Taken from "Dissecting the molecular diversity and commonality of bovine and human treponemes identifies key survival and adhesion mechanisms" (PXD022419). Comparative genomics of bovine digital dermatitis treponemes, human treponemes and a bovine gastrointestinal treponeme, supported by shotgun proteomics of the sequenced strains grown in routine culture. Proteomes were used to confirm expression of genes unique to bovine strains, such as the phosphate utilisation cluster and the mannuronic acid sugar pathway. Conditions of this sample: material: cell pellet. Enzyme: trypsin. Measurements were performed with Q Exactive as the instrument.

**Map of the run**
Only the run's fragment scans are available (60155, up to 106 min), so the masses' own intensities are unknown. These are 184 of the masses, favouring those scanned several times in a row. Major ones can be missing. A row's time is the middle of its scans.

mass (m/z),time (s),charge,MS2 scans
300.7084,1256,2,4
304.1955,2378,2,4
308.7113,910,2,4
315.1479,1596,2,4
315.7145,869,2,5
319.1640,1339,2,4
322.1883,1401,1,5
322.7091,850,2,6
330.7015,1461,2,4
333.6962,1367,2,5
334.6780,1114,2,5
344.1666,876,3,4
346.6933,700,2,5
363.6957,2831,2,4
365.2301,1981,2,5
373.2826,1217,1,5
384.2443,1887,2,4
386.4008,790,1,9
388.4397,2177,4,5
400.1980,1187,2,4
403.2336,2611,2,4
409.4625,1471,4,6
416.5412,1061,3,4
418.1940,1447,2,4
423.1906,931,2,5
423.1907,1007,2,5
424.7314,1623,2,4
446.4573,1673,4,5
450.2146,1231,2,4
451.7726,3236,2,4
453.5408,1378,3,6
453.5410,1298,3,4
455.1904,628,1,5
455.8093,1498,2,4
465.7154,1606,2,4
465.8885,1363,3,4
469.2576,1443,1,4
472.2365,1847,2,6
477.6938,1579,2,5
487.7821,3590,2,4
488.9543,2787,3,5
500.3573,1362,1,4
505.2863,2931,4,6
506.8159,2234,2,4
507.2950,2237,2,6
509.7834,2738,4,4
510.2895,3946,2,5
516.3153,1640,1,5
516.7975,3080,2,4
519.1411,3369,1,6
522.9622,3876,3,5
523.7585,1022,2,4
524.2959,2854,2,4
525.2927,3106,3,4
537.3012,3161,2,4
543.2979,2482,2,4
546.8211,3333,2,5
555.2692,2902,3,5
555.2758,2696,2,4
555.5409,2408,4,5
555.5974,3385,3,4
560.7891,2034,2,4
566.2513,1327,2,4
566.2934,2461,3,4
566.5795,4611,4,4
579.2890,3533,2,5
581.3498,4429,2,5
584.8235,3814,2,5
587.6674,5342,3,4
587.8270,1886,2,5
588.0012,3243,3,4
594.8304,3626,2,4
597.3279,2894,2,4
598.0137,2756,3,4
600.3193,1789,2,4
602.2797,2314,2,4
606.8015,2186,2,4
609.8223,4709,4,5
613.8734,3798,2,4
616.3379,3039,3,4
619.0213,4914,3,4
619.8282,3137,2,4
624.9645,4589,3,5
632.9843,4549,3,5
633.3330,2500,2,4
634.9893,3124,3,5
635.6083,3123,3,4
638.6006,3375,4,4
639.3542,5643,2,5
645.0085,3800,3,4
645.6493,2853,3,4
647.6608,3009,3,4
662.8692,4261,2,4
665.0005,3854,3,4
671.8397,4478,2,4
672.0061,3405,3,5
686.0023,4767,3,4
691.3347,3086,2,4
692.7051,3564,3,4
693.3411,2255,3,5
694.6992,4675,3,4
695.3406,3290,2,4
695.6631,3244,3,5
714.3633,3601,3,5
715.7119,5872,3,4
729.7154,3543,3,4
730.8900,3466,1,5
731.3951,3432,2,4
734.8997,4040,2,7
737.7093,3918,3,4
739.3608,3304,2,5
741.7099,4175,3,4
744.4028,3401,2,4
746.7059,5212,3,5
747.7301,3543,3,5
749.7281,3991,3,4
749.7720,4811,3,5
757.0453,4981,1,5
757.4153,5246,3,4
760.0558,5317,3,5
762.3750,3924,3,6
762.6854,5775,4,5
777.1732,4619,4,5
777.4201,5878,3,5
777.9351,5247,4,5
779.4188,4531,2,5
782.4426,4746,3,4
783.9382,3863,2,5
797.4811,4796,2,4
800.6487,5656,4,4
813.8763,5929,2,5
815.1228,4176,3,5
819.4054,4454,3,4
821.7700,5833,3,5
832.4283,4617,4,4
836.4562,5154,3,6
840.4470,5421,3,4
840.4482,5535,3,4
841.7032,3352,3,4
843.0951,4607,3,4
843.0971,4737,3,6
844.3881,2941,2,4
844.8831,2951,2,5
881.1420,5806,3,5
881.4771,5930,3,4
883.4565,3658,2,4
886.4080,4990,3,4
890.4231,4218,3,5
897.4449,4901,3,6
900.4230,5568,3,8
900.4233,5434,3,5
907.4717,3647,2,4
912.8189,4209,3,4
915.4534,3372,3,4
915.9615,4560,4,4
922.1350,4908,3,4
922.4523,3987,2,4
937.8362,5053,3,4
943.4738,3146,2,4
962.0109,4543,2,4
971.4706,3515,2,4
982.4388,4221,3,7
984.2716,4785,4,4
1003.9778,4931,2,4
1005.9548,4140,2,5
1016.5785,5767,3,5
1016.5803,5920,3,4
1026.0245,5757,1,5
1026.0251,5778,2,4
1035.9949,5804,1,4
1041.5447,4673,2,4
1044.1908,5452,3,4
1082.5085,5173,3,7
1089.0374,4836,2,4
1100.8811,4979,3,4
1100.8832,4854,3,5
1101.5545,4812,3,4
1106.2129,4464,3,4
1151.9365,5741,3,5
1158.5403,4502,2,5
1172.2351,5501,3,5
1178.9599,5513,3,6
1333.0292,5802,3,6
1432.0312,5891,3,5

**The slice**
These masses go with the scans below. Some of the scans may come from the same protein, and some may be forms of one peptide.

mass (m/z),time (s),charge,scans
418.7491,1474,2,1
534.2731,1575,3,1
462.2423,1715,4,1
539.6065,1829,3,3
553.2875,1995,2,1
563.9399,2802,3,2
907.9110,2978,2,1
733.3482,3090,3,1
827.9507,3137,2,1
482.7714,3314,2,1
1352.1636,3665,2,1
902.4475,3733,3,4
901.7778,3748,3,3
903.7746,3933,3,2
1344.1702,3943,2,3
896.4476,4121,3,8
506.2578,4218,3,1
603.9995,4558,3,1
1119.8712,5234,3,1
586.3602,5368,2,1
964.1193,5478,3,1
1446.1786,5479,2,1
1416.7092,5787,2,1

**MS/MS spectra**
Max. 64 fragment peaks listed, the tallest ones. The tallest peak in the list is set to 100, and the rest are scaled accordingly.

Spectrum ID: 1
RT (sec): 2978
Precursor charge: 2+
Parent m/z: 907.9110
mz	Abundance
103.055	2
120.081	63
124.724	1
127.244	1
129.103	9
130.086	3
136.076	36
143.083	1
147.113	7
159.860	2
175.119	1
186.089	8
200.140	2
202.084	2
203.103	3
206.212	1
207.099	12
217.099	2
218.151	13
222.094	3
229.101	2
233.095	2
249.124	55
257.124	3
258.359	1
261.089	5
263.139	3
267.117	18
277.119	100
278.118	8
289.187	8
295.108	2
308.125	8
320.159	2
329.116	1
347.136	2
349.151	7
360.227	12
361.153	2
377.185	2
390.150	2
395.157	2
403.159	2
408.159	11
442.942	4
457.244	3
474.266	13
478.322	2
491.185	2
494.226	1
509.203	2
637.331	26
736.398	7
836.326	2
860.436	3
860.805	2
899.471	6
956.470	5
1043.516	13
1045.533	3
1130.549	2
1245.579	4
Best hit: FEMYNSSGYVYNAAAK
Match confidence: 99%
Protein: Uncharacterized protein (FUT82_00250, A0A0B7H3D7, Treponema phagedenis)
Assigned peaks: y1 (147.113), y2 (218.151), y3 (289.187), y4 (360.227), y5 (474.266), y6 (637.331), y7 (736.398), y8 (899.471), y10 (1043.516), y11 (1130.549), b2 (277.119), b3 (408.159), y1-H2O (129.103), y1-NH3 (130.086), y2-H2O (200.140), y5-NH3 (457.244), b3-H2O (390.150), a2 (249.124), internal AA (143.083), internal NA (186.089), internal NS (202.084), internal EM-CO (233.095), internal NAA (257.124), internal EM (261.089), internal YV (263.139), internal SGY (308.125), internal GYV (320.159), internal YNA (349.151), internal VYN (377.185), internal SSGY (395.157), F immonium (120.081), Y immonium (136.076)

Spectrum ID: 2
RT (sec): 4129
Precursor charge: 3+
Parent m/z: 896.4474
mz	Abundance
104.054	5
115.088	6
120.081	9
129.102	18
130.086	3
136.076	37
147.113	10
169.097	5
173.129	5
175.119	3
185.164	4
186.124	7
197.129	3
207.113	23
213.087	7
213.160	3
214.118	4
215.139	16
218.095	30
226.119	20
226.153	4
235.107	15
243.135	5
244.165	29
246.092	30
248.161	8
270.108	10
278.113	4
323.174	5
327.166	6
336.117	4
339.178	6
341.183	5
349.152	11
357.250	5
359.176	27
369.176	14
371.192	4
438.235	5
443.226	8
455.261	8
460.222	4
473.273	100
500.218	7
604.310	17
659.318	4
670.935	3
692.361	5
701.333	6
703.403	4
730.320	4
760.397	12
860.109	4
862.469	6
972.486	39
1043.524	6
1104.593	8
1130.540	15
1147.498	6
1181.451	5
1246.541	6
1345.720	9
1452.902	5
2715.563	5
Best hit: NMITGAAQMDGGVLVVSAPDGVMPQTK
Match confidence: 99%
Protein: Elongation factor Tu (tufA, A0A0B7GXP9, Treponema phagedenis)
Assigned peaks: y1 (147.113), y2 (248.161), y4 (473.273), y5 (604.310), y7 (760.397), y9 (972.486), y10 (1043.524), y11 (1130.540), b2 (246.092), b3 (359.176), b4 (460.222), b7 (659.318), b12 (1147.498), b13 (1246.541), y1-H2O (129.102), y1-NH3 (130.086), y4-H2O (455.261), b5-NH3 (500.218), a2 (218.095), internal AP (169.097), internal VL-CO (185.164), internal IT-H2O (197.129), internal PD (213.087), internal VL (213.160), internal GGV (214.118), internal IT (215.139), internal PQ (226.119), internal PDG (270.108), internal PQT (327.166), internal PDGV (369.176), M immonium (104.054)
Probable co-eluting peptide: AYNVGALELGLGYDLPK, charge 2, m/z 896.98; its peaks: b2 (235.107), y2 (244.165), b3 (349.152), y3 (357.250), y6 (692.361), y8 (862.469), y10 (1104.593)

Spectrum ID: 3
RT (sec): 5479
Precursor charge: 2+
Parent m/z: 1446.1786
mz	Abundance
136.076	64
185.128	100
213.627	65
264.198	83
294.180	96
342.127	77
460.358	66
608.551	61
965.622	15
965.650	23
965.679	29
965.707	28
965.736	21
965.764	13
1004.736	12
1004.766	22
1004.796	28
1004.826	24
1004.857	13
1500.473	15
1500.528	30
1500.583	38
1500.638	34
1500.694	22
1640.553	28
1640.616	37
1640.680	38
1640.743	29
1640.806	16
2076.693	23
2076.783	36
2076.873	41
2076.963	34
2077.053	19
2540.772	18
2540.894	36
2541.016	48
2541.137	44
Best hit: ALAEGATPEDTAC(cam)IEELLTTMDTYFK isolated at M+1
Match confidence: 35%
Protein: Elongation factor Tu (tufA, A0A0B7GXP9, Treponema phagedenis), if the peptide is right
Assigned peaks: y2 (294.180), b2 (185.128), b16-H2O (1640.680), internal PED (342.127), Y immonium (136.076)

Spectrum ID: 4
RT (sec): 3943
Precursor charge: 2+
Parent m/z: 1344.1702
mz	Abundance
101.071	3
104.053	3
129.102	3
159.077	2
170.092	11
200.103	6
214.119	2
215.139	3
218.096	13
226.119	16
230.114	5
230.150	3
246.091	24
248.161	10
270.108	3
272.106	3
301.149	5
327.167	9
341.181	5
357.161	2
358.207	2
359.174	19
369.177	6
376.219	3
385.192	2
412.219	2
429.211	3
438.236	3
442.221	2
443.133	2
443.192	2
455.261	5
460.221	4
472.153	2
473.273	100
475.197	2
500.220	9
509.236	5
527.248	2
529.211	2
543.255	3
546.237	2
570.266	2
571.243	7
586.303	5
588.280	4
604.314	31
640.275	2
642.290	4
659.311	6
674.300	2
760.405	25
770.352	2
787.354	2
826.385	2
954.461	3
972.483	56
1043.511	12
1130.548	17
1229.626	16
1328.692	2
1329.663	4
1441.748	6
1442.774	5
Same neutral mass as scan 2, in a different charge state, but 3 min earlier. The peaks in common include scan 2's b7, y2, y4, y5, y7, y9, y10 and y11.
Best hit: NMITGAAQMDGGVLVVSAPDGVMPQTK
Match confidence: 99%
Protein: Elongation factor Tu (tufA, A0A0B7GXP9, Treponema phagedenis)
Assigned peaks: y2 (248.161), y3 (376.219), y4 (473.273), y5 (604.314), y7 (760.405), y9 (972.483), y10 (1043.511), y11 (1130.548), y12 (1229.626), y13 (1328.692), b2 (246.091), b3 (359.174), b4 (460.221), b6 (588.280), b7 (659.311), y1-H2O (129.102), y2-H2O (230.150), y3-H2O (358.207), y4-H2O (455.261), y5-H2O (586.303), y9-H2O (954.461), b4-NH3 (443.192), b5-NH3 (500.220), b6-H2O (570.266), b7-NH3 (642.290), b8-NH3 (770.352), a2 (218.096), internal TG (159.077), internal AQ (200.103), internal GGV (214.119), internal IT (215.139), internal PQ (226.119), internal QT (230.114), internal PDG (270.108), internal TGAA (301.149), internal PQT (327.167), internal MPQ (357.161), internal PDGV (369.177), internal GVMP (385.192), Q immonium (101.071), M immonium (104.053)

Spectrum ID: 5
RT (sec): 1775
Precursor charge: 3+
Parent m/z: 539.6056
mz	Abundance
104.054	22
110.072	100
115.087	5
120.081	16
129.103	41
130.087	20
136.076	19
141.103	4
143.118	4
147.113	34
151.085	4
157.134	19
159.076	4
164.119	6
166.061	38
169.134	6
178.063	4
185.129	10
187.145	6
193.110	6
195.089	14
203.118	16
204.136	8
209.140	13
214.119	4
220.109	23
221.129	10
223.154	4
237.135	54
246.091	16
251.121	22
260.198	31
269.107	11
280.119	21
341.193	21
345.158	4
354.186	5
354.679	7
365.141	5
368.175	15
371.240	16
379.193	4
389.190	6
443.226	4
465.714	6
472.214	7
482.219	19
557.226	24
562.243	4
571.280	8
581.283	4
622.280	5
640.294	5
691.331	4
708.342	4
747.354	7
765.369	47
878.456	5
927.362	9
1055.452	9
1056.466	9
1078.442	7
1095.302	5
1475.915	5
Best hit: VHMNVGTIGHVDH(ox)GK
Match confidence: 30%
Other contenders: VHMNVGTIGH(ox)VDHGK - 5%
Protein: Elongation factor Tu (tufA, A0A0B7GXP9, Treponema phagedenis), if the peptide is right
Assigned peaks, assuming the first: y1 (147.113), y2 (204.136), y4 (472.214), y5 (571.280), y6 (708.342), y6 2+ (354.679), y7 (765.369), y8 (878.456), b2 (237.135), b3 (368.175), b4 (482.219), b5 (581.283), y1-H2O (129.103), y1-NH3 (130.087), y7-H2O (747.354), a2 (209.140), internal GT (159.076), internal GH (195.089), internal NV (214.119), internal MN (246.091), internal HM (269.107), internal MNV (345.158), M immonium (104.054), H immonium (110.072)

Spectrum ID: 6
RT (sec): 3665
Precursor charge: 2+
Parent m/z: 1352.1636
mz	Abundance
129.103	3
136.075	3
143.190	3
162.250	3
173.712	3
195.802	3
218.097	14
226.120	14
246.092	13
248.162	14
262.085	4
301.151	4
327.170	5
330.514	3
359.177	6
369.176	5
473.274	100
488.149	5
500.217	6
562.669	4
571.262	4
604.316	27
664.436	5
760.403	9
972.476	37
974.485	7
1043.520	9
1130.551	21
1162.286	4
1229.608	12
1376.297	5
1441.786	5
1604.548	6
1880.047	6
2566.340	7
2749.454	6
Relative to scan 4, the neutral mass is about 15.99 Da heavier. Recurring here: scan 4's y2, y4, y5, y7, y9, y10, y11 and y12.
Best hit: NMITGAAQM(ox)DGGVLVVSAPDGVMPQTK
Match confidence: 90%
Protein: Elongation factor Tu (tufA, A0A0B7GXP9, Treponema phagedenis)
Assigned peaks: y2 (248.162), y4 (473.274), y5 (604.316), y7 (760.403), y9 (972.476), y10 (1043.520), y11 (1130.551), y12 (1229.608), y14 (1441.786), b2 (246.092), b3 (359.177), y1-H2O (129.103), b5-NH3 (500.217), b6-NH3 (571.262), a2 (218.097), internal PQ (226.120), internal TGAA (301.151), internal PQT (327.170), internal PDGV (369.176)

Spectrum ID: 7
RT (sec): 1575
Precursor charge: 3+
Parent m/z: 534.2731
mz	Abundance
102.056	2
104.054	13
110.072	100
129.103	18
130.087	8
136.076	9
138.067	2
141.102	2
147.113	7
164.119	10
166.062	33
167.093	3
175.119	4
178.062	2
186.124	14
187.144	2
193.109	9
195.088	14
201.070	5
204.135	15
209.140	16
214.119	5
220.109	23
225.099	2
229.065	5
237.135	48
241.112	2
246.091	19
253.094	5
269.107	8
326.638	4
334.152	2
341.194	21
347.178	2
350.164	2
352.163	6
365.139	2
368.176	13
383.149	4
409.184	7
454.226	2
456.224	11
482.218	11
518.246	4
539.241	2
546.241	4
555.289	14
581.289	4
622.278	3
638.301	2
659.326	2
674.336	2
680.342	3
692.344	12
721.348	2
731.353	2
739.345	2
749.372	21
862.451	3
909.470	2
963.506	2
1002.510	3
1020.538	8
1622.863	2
Best hit: VHMNVGTIGHVDHGK
Match confidence: 99%
Protein: Elongation factor Tu (tufA, A0A0B7GXP9, Treponema phagedenis)
Assigned peaks: y1 (147.113), y2 (204.135), y3 (341.194), y4 (456.224), y5 (555.289), y6 (692.344), y7 (749.372), y8 (862.451), y9 (963.506), y10 (1020.538), b2 (237.135), b3 (368.176), b4 (482.218), b5 (581.289), b6 (638.301), b7 (739.345), b9 (909.470), y1-H2O (129.103), y1-NH3 (130.087), y2-H2O (186.124), y6-H2O (674.336), y7-H2O (731.353), y10-H2O (1002.510), b3-H2O (350.164), b7-H2O (721.348), a2 (209.140), a4 (454.226), internal GH-CO (167.093), internal GH (195.088), internal NV (214.119), internal DH-CO (225.099), internal HM-CO (241.112), internal MN (246.091), internal DH (253.094), internal HM (269.107), internal HVD (352.163), internal HMN (383.149), internal GHVD (409.184), M immonium (104.054), H immonium (110.072)

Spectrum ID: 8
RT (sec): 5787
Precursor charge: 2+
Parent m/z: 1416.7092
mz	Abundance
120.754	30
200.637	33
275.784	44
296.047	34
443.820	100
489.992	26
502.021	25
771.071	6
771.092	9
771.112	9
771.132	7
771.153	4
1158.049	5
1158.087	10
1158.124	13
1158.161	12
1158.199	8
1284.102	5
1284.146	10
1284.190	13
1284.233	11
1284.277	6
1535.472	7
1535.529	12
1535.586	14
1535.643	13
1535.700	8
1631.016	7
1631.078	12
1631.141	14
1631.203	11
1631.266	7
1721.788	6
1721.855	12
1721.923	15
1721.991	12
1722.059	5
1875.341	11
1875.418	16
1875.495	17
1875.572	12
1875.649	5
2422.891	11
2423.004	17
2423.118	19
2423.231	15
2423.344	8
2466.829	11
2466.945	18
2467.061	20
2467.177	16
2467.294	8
Best hit: unknown

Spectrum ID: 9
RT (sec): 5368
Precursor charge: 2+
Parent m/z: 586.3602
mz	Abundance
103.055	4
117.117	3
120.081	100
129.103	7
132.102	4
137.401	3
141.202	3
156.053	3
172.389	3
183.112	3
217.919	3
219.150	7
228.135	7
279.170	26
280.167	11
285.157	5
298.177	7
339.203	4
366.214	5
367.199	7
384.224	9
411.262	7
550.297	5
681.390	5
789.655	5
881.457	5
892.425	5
Best hit: QVGVPSIIVFL
Match confidence: 99%
Protein: Elongation factor Tu (tufA, A0A0B7GXP9, Treponema phagedenis)
Assigned peaks: y1 (132.102), y2 (279.170), b2 (228.135), b3 (285.157), b4 (384.224), b7 (681.390), b4-H2O (366.214), b4-NH3 (367.199), b6-H2O (550.297), internal PSI-H2O (280.167), internal PSI (298.177), internal PSII (411.262), F immonium (120.081)

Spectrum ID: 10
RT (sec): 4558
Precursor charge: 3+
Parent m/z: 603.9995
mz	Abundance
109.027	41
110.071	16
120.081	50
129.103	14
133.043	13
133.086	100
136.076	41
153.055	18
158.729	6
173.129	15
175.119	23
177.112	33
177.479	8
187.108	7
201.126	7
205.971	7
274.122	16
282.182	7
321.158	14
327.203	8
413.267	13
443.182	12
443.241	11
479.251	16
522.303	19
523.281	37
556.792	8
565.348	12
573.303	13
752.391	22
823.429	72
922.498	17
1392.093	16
Best hit: IC(cam)LSVLTTVATEAIYR
Match confidence: 90%
Protein: Ion-translocating oxidoreductase complex subunit D (rnfD, A0A0B7GUH1, Treponema phagedenis)
Assigned peaks: y1 (175.119), y4 (522.303), y6 (752.391), y7 (823.429), y8 (922.498), b2 (274.122), b5 (573.303), y2-NH3 (321.158), C(cam) immonium (133.043), Y immonium (136.076)

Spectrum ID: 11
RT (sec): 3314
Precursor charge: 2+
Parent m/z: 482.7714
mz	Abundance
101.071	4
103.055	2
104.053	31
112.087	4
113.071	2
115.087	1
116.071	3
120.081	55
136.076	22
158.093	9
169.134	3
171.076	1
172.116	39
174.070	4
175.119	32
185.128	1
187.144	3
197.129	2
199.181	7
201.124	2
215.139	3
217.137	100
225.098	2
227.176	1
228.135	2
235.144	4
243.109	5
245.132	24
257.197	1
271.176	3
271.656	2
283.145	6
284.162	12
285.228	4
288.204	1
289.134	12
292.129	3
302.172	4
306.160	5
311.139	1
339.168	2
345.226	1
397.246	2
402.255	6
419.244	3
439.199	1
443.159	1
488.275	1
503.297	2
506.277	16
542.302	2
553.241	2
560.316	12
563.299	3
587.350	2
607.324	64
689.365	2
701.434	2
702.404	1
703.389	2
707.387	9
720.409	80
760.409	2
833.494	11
Best hit: MLITSLMR
Match confidence: 99%
Protein: Uncharacterized protein (FUT82_00250, A0A0B7H3D7, Treponema phagedenis)
Assigned peaks: y1 (175.119), y2 (306.160), y3 (419.244), y4 (506.277), y5 (607.324), y6 (720.409), y7 (833.494), b2 (245.132), y1-NH3 (158.093), y2-NH3 (289.134), y6-H2O (702.404), a2 (217.137), internal IT-CO (187.144), internal IT-H2O (197.129), internal LI-CO (199.181), internal SL (201.124), internal IT (215.139), internal LI (227.176), internal ITS-H2O (284.162), internal ITS (302.172), M immonium (104.053), R-NH3 immonium (112.087)
Probable co-eluting peptide: FYQNLAFGTGGLR, charge 3, m/z 481.92; its peaks: y2 (288.204), b2 (311.139), y3 (345.226), b3 (439.199), y5 (503.297), b4 (553.241), y6 (560.316), y7 (707.387)

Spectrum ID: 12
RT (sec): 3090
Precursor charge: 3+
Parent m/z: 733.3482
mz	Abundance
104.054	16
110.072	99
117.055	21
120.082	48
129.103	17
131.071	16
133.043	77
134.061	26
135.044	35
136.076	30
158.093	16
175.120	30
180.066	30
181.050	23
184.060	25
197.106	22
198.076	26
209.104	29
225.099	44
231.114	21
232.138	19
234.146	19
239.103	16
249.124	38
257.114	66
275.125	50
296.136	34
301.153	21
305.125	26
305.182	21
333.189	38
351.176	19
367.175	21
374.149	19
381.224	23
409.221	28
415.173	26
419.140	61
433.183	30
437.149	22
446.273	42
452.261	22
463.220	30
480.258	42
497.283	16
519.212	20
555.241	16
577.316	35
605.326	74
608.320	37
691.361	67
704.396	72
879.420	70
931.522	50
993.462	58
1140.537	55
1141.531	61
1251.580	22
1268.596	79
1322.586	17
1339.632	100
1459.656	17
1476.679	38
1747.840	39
Best hit: EPEALFFEIEGGGEHFSFR
Match confidence: 45%
Protein: DNA mismatch repair protein MutL (mutL, A0AA87NNM9, Treponema medium), if the peptide is right
Assigned peaks: y1 (175.120), y3 (409.221), y7 (879.420), y9 (993.462), y1-NH3 (158.093), H immonium (110.072), F immonium (120.082)
Probable co-eluting peptide: EFC(cam)VNIVGGSVASK, charge 2, m/z 733.87; its peaks: y2 (234.146), y3 (305.182), b3 (437.149), y7 (605.326), y8 (704.396), y10 (931.522)

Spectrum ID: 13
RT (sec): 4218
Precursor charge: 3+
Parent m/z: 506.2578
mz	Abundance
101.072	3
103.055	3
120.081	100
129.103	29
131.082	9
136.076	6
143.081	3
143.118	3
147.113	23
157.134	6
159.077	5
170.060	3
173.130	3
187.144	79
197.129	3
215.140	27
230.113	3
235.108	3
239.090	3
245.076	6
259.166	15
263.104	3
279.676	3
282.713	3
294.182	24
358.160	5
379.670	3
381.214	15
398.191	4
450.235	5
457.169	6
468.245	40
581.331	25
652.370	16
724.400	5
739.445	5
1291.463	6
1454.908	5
Best hit: TLEDFTSAALSSFK
Match confidence: 99%
Protein: Uncharacterized protein (FUT82_00250, A0A0B7H3D7, Treponema phagedenis)
Assigned peaks: y1 (147.113), y2 (294.182), y3 (381.214), y4 (468.245), y5 (581.331), y6 (652.370), b2 (215.140), y1-H2O (129.103), y4-H2O (450.235), b2-H2O (197.129), a2 (187.144), internal SA-CO (131.082), internal AA (143.081), internal SA (159.077), internal SAA (230.113), internal SF (235.108), internal ED (245.076), internal DF (263.104), internal LED (358.160), F immonium (120.081)

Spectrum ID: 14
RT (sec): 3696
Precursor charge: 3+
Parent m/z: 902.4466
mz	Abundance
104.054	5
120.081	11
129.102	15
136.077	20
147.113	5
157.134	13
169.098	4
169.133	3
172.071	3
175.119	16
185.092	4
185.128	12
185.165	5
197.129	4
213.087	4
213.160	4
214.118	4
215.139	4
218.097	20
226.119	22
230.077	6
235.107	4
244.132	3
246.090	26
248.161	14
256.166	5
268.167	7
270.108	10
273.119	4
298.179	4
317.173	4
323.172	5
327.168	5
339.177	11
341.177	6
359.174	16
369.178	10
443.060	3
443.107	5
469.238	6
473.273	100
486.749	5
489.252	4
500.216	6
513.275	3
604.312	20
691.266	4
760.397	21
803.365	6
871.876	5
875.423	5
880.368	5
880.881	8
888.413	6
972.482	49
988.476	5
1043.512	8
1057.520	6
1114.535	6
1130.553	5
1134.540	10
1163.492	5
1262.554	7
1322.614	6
Best hit: NMITGAAQM(ox)DGGVLVVSAPDGVMPQTK isolated at M+2
Match confidence: 99%
Protein: Elongation factor Tu (tufA, A0A0B7GXP9, Treponema phagedenis)
Assigned peaks: y1 (147.113), y2 (248.161), y4 (473.273), y5 (604.312), y7 (760.397), y8 (875.423), y9 (972.482), y9 2+ (486.749), y10 (1043.512), y11 (1130.553), b2 (246.090), b3 (359.174), b12 (1163.492), b13 (1262.554), y1-H2O (129.102), b5-NH3 (500.216), a2 (218.097), internal AP (169.098), internal PD-CO (185.092), internal VL-CO (185.165), internal IT-H2O (197.129), internal PD (213.087), internal VL (213.160), internal GGV (214.118), internal IT (215.139), internal PQ (226.119), internal DGG (230.077), internal PDG (270.108), internal PQT (327.168), internal PDGV (369.178), M immonium (104.054)

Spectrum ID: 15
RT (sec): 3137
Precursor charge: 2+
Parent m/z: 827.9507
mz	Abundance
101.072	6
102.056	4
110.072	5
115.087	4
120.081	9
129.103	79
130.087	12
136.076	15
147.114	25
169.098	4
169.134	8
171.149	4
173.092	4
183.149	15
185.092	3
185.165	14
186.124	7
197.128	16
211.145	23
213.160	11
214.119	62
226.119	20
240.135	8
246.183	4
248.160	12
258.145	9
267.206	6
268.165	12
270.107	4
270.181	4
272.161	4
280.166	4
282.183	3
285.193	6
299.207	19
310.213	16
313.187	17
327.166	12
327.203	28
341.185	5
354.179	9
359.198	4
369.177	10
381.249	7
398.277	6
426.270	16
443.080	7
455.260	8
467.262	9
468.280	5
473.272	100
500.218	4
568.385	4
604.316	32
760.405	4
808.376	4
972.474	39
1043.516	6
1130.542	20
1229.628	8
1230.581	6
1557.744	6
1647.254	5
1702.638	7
Compared with scan 2, this peptide measures about 1032.43 Da lighter. The peaks in common include that scan's y1, y2, y4, y5, y7, y9, y10 and y11.
Best hit: GGVLVVSAPDGVMPQTK
Match confidence: 99%
Protein: Elongation factor Tu (tufA, A0A0B7GXP9, Treponema phagedenis)
Assigned peaks: y1 (147.114), y2 (248.160), y4 (473.272), y5 (604.316), y7 (760.405), y9 (972.474), y10 (1043.516), y11 (1130.542), y12 (1229.628), b3 (214.119), b4 (327.203), b5 (426.270), y1-H2O (129.103), y1-NH3 (130.087), y3-NH3 (359.198), y4-H2O (455.260), a3 (186.124), a4 (299.207), a5 (398.277), internal AP (169.098), internal VL-CO (185.165), internal VL (213.160), internal PQ (226.119), internal VSA-H2O (240.135), internal VSA (258.145), internal PDG (270.107), internal GVL (270.181), internal PQT (327.166), internal PDGV (369.177), internal PDGVM (500.218), Q immonium (101.072)

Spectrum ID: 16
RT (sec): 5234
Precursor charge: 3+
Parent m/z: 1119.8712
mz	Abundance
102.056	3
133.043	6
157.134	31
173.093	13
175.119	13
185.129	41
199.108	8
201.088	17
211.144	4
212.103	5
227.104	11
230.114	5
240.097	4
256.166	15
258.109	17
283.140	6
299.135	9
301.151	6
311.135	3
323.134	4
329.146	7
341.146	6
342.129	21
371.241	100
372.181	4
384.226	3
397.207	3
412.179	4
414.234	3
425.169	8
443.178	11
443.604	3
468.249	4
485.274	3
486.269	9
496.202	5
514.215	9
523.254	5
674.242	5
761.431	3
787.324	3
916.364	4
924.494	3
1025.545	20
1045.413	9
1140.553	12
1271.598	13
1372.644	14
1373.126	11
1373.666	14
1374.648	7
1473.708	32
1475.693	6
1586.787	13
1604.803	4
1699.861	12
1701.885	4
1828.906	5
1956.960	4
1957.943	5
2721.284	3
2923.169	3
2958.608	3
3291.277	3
Best hit: ALAEGATPEDTAC(cam)IEELLTTMDTYFKDPVR
Match confidence: 98%
Protein: Elongation factor Tu (tufA, A0A0B7GXP9, Treponema phagedenis)
Assigned peaks: y1 (175.119), y3 (371.241), y4 (486.269), y6 (761.431), y7 (924.494), y8 (1025.545), y9 (1140.553), y10 (1271.598), y11 (1372.644), y12 (1473.708), y13 (1586.787), y14 (1699.861), y15 (1828.906), y16 (1957.943), b2 (185.129), b3 (256.166), y4-H2O (468.249), a2 (157.134), internal AT (173.093), internal TP (199.108), internal AE (201.088), internal GAT-H2O (212.103), internal PE (227.104), internal GAT (230.114), internal AEG-H2O (240.097), internal AEG (258.109), internal AEGA (329.146), internal PED (342.129), internal TPED (443.178), internal PEDTA (514.215), internal PEDTAC(cam) (674.242), E immonium (102.056), C(cam) immonium (133.043)

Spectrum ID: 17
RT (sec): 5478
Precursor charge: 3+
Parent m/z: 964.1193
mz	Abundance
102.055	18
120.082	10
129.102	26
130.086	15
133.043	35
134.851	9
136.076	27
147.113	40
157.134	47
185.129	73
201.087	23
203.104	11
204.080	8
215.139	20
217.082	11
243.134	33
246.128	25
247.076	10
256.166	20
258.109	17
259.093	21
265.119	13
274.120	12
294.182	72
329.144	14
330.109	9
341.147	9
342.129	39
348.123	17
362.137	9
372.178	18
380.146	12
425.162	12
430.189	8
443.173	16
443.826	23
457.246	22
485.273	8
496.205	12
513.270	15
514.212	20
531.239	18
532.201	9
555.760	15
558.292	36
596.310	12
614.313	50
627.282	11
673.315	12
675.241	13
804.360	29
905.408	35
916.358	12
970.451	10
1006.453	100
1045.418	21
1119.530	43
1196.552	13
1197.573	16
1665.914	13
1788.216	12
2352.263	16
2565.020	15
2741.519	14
Against scan 16, this peptide measures about 467.26 Da lighter. Recurring here: scan 16's b2 and b3. Shifted by that mass: scan 16's y6 to 294.182 (y2 here), y7 to 457.246 (y3 here), y8 to 558.292 (y4 here), y10 to 804.360 (y6 here), y11 to 905.408 (y7 here).
Best hit: ALAEGATPEDTAC(cam)IEELLTTMDTYFK
Match confidence: 99%
Protein: Elongation factor Tu (tufA, A0A0B7GXP9, Treponema phagedenis)
Assigned peaks: y1 (147.113), y2 (294.182), y3 (457.246), y4 (558.292), y5 (673.315), y6 (804.360), y7 (905.408), y8 (1006.453), y9 (1119.530), b2 (185.129), b3 (256.166), b6 (513.270), b7 (614.313), y1-H2O (129.102), y1-NH3 (130.086), b7-H2O (596.310), a2 (157.134), a6 (485.273), internal AE (201.087), internal TT (203.104), internal LT (215.139), internal DT (217.082), internal IE (243.134), internal C(cam)I-CO (246.128), internal MD (247.076), internal AEG (258.109), internal EE (259.093), internal TY (265.119), internal C(cam)I (274.120), internal AEGA (329.144), internal PED (342.129), internal TMD (348.123), internal DTY-H2O (362.137), internal IEE (372.178), internal DTY (380.146), internal PEDTA (514.212), E immonium (102.055), F immonium (120.082), C(cam) immonium (133.043), Y immonium (136.076)

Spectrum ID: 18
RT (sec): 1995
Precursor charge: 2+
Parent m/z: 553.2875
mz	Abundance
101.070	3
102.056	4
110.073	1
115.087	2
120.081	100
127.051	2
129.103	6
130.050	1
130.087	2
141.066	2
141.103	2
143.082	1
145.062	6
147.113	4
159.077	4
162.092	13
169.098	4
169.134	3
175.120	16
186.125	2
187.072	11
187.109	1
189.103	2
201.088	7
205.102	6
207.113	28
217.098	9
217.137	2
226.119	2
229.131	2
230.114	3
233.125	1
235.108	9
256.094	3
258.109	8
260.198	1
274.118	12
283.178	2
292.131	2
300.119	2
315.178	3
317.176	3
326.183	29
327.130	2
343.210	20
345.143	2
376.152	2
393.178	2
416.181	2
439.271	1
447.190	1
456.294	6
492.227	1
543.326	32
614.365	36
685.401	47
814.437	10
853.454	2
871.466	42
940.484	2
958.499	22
Best hit: FSGEAASLPAR
Match confidence: 99%
Protein: Uncharacterized protein (FUT82_00250, A0A0B7H3D7, Treponema phagedenis)
Assigned peaks: y1 (175.120), y3 (343.210), y4 (456.294), y5 (543.326), y6 (614.365), y7 (685.401), y8 (814.437), y9 (871.466), y10 (958.499), b2 (235.108), b3 (292.131), y2-NH3 (229.131), y3-NH3 (326.183), y4-NH3 (439.271), y9-H2O (853.454), y10-H2O (940.484), b2-H2O (217.098), b3-H2O (274.118), a2 (207.113), internal AA-CO (115.087), internal SG-H2O (127.051), internal AS-H2O (141.066), internal PA-CO (141.103), internal AA (143.082), internal SG (145.062), internal AS (159.077), internal PA (169.098), internal GE (187.072), internal EA (201.088), internal AAS (230.114), internal GEA (258.109), internal SGEA (345.143), E immonium (102.056), F immonium (120.081)

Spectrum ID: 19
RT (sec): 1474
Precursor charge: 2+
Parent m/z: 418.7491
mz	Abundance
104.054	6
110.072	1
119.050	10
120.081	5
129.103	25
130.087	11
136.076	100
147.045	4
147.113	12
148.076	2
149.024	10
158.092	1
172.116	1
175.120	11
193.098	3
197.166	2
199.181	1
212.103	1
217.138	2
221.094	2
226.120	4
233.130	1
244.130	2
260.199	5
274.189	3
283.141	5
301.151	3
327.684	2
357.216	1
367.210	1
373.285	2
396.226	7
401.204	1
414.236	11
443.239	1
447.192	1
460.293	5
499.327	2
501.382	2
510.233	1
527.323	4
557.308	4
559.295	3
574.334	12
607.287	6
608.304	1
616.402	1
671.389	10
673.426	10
Best hit: YGDKLLK
Match confidence: 99%
Protein: Elongation factor Tu (tufA, A0A0B7GXP9, Treponema phagedenis)
Assigned peaks: y1 (147.113), y2 (260.199), y3 (373.285), y4 (501.382), y5 (616.402), y6 (673.426), b2 (221.094), y1-H2O (129.103), y1-NH3 (130.087), b4-NH3 (447.192), b5-H2O (559.295), a2 (193.098), internal DK (244.130), internal GDK (301.151), internal DKL (357.216), internal GDKL (414.236), Y immonium (136.076)

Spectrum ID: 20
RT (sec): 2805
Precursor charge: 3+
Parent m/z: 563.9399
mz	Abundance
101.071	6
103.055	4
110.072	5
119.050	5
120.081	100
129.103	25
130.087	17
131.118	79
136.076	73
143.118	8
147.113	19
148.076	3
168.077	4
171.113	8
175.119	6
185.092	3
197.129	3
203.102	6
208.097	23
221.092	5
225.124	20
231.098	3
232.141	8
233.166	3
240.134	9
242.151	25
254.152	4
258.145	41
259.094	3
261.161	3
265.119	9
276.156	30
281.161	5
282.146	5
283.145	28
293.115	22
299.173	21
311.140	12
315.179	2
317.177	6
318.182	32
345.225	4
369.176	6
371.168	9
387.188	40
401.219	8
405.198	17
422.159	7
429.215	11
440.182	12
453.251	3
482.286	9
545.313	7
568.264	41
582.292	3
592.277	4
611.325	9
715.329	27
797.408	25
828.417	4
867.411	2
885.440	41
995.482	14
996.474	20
Best hit: YGTTENNIWEHIGR
Match confidence: 90%
Protein: Uncharacterized protein (FUT82_00250, A0A0B7H3D7, Treponema phagedenis)
Assigned peaks: y1 (175.119), y2 (232.141), y3 (345.225), y4 (482.286), y5 (611.325), y6 (797.408), b2 (221.092), H immonium (110.072), Y immonium (136.076)
Probable co-eluting peptide: LQGLFYEEK, charge 2, m/z 563.79; its peaks: y1 (147.113), b2 (242.151), y2 (276.156), b3 (299.173), y3 (405.198), y4 (568.264), y5 (715.329), y6 (828.417), y7 (885.440)

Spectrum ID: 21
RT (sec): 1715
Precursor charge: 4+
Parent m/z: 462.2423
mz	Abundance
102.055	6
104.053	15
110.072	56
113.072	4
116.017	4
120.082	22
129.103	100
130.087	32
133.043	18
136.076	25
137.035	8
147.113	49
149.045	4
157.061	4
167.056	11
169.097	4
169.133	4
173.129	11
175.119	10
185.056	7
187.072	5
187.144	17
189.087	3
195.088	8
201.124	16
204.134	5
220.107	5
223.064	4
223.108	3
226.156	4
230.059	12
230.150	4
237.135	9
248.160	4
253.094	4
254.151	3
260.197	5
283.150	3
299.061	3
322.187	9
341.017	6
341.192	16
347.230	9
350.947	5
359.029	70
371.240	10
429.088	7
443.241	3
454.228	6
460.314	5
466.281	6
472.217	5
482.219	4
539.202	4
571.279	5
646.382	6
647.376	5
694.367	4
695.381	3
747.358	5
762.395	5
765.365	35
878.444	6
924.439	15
Best hit: TKVHMNVGTIGHVDH(ox)GK
Match confidence: 40%
Other contenders: TKVHMNVGTIGH(ox)VDHGK - 10%
Protein: Elongation factor Tu (tufA, A0A0B7GXP9, Treponema phagedenis), if the peptide is right
Assigned peaks, assuming the first: y1 (147.113), y2 (204.134), y4 (472.217), y5 (571.279), y7 (765.365), y8 (878.444), b2 (230.150), b4 (466.281), y1-H2O (129.103), y1-NH3 (130.087), y7-H2O (747.358), internal VHMN (482.219), M immonium (104.053), H immonium (110.072)

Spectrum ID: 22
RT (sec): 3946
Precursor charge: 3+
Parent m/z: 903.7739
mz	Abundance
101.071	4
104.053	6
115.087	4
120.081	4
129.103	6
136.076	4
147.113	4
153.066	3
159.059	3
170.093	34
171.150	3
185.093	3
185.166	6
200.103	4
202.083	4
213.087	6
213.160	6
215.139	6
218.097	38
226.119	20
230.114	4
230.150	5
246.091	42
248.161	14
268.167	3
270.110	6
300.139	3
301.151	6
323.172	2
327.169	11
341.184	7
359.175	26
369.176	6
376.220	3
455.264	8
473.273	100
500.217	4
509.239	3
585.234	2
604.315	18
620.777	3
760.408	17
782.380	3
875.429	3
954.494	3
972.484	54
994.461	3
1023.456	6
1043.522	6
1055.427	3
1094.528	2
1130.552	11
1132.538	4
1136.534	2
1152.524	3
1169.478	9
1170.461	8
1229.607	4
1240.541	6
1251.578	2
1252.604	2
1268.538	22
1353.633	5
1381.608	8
Against scan 4, the neutral mass is about 21.97 Da heavier. Shared peaks include scan 4's y2, y3, y4, y5, y7, y9, y10 and y11.
Best hit: NMITGAAQMDGGVLVVSAPDGVMPQTK with a sodium ion in place of a proton (+21.982 Da) (unlocalised)
Match confidence: 90%
Protein: Elongation factor Tu (tufA, A0A0B7GXP9, Treponema phagedenis)
Assigned peaks: y1 (147.113), y2 (248.161), y3 (376.220), y4 (473.273), y5 (604.315), y7 (760.408), y8 (875.429), y9 (972.484), y10 (1043.522), y11 (1130.552), b2 (246.091), b3 (359.175), b10 (1055.427), b12 (1169.478), b13 (1268.538), y1-H2O (129.103), y2-H2O (230.150), y4-H2O (455.264), b5-NH3 (500.217), a2 (218.097), a13 (1240.541), internal PD-CO (185.093), internal VL-CO (185.166), internal AQ (200.103), internal PD (213.087), internal VL (213.160), internal IT (215.139), internal PQ (226.119), internal QT (230.114), internal PDG (270.110), internal TGAA (301.151), internal PQT (327.169), internal PDGV (369.176), Q immonium (101.071), M immonium (104.053)

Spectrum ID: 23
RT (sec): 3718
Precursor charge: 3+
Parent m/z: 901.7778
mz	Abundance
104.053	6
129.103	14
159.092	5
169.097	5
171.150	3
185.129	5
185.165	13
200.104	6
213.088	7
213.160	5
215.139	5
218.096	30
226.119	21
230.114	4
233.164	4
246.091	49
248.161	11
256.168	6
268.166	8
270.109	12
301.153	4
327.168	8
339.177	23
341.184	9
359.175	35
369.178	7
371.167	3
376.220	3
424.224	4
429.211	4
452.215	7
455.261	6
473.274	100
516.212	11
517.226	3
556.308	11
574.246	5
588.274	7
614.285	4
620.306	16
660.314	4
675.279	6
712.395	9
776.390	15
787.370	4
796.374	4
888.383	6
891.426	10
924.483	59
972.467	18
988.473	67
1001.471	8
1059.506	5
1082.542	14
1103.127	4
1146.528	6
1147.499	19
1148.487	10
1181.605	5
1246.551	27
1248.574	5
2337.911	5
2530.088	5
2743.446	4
The same neutral mass as scan 6, in a different charge state. A modification may sit on another residue here, which would move the fragments between the two sites. The peaks in common include that scan's b2, b3, y2 and y4.
Best hit: NMITGAAQMDGGVLVVSAPDGVM(ox)PQTK
Match confidence: 99%
Protein: Elongation factor Tu (tufA, A0A0B7GXP9, Treponema phagedenis)
Assigned peaks: y2 (248.161), y3 (376.220), y4 (473.274), y5 (620.306), y7 (776.390), y8 (891.426), y9 (988.473), y10 (1059.506), y11 (1146.528), b2 (246.091), b3 (359.175), b6 (588.274), b8 (787.370), b12 (1147.499), b13 (1246.551), y1-H2O (129.103), y4-H2O (455.261), y5-CH4SO (556.308), y7-CH4SO (712.395), y11-CH4SO (1082.542), a2 (218.096), internal AP (169.097), internal VL-CO (185.165), internal AQ (200.104), internal PD (213.088), internal VL (213.160), internal IT (215.139), internal PQ (226.119), internal QT (230.114), internal PDG (270.109), internal PQT (327.168), internal PDGV (369.178), internal PDGVM(ox) (516.212), M immonium (104.053)

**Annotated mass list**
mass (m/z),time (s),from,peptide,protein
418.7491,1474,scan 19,YGDKLLK,tufA
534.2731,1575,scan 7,VHMNVGTIGHVDHGK,tufA
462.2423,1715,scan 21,TKVHMNVGTIGHVDH(ox)GK (only a guess),"tufA, if the peptide is right"
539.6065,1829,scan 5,VHMNVGTIGHVDH(ox)GK (only a guess),"tufA, if the peptide is right"
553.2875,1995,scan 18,FSGEAASLPAR,Uncharacterized protein (A0A0B7H3D7)
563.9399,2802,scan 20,YGTTENNIWEHIGR,Uncharacterized protein (A0A0B7H3D7)
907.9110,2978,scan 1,FEMYNSSGYVYNAAAK,Uncharacterized protein (A0A0B7H3D7)
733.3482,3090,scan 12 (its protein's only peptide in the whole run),EPEALFFEIEGGGEHFSFR (only a guess),"mutL, if the peptide is right (rests on one peptide)"
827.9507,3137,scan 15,GGVLVVSAPDGVMPQTK,tufA
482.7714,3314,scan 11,MLITSLMR,Uncharacterized protein (A0A0B7H3D7)
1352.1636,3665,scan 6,NMITGAAQM(ox)DGGVLVVSAPDGVMPQTK,tufA
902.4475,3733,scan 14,NMITGAAQM(ox)DGGVLVVSAPDGVMPQTK isolated at M+2,tufA
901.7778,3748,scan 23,NMITGAAQMDGGVLVVSAPDGVM(ox)PQTK,tufA
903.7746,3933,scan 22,"NMITGAAQMDGGVLVVSAPDGVMPQTK and a sodium ion in place of a proton (+21.982 Da), position not fixed by the fragments",tufA
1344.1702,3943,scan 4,NMITGAAQMDGGVLVVSAPDGVMPQTK,tufA
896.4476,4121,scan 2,NMITGAAQMDGGVLVVSAPDGVMPQTK,tufA
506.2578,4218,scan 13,TLEDFTSAALSSFK,Uncharacterized protein (A0A0B7H3D7)
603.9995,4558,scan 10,IC(cam)LSVLTTVATEAIYR,rnfD
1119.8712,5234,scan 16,ALAEGATPEDTAC(cam)IEELLTTMDTYFKDPVR,tufA
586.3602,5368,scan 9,QVGVPSIIVFL,tufA
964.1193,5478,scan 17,ALAEGATPEDTAC(cam)IEELLTTMDTYFK,tufA
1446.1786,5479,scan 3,ALAEGATPEDTAC(cam)IEELLTTMDTYFK isolated at M+1 (only a guess),"tufA, if the peptide is right"
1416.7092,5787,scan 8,no label,-

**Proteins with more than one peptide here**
- Scans 1, 11, 13, 18 and 20: 5 peptides of Uncharacterized protein (FUT82_00250, A0A0B7H3D7, Treponema phagedenis). These scans cover residues 226-239, 428-460 and 568-583 of its 609 residues.
- Scans 2, 4, 6, 7, 9, 14, 15, 16, 17, 19, 22 and 23: 7 peptides of Elongation factor Tu (tufA, A0A0B7GXP9, Treponema phagedenis). These scans cover residues 11-25, 40-46, 91-117, 125-135 and 177-206 of its 395 residues. Scans 3, 5 and 21 may belong here too.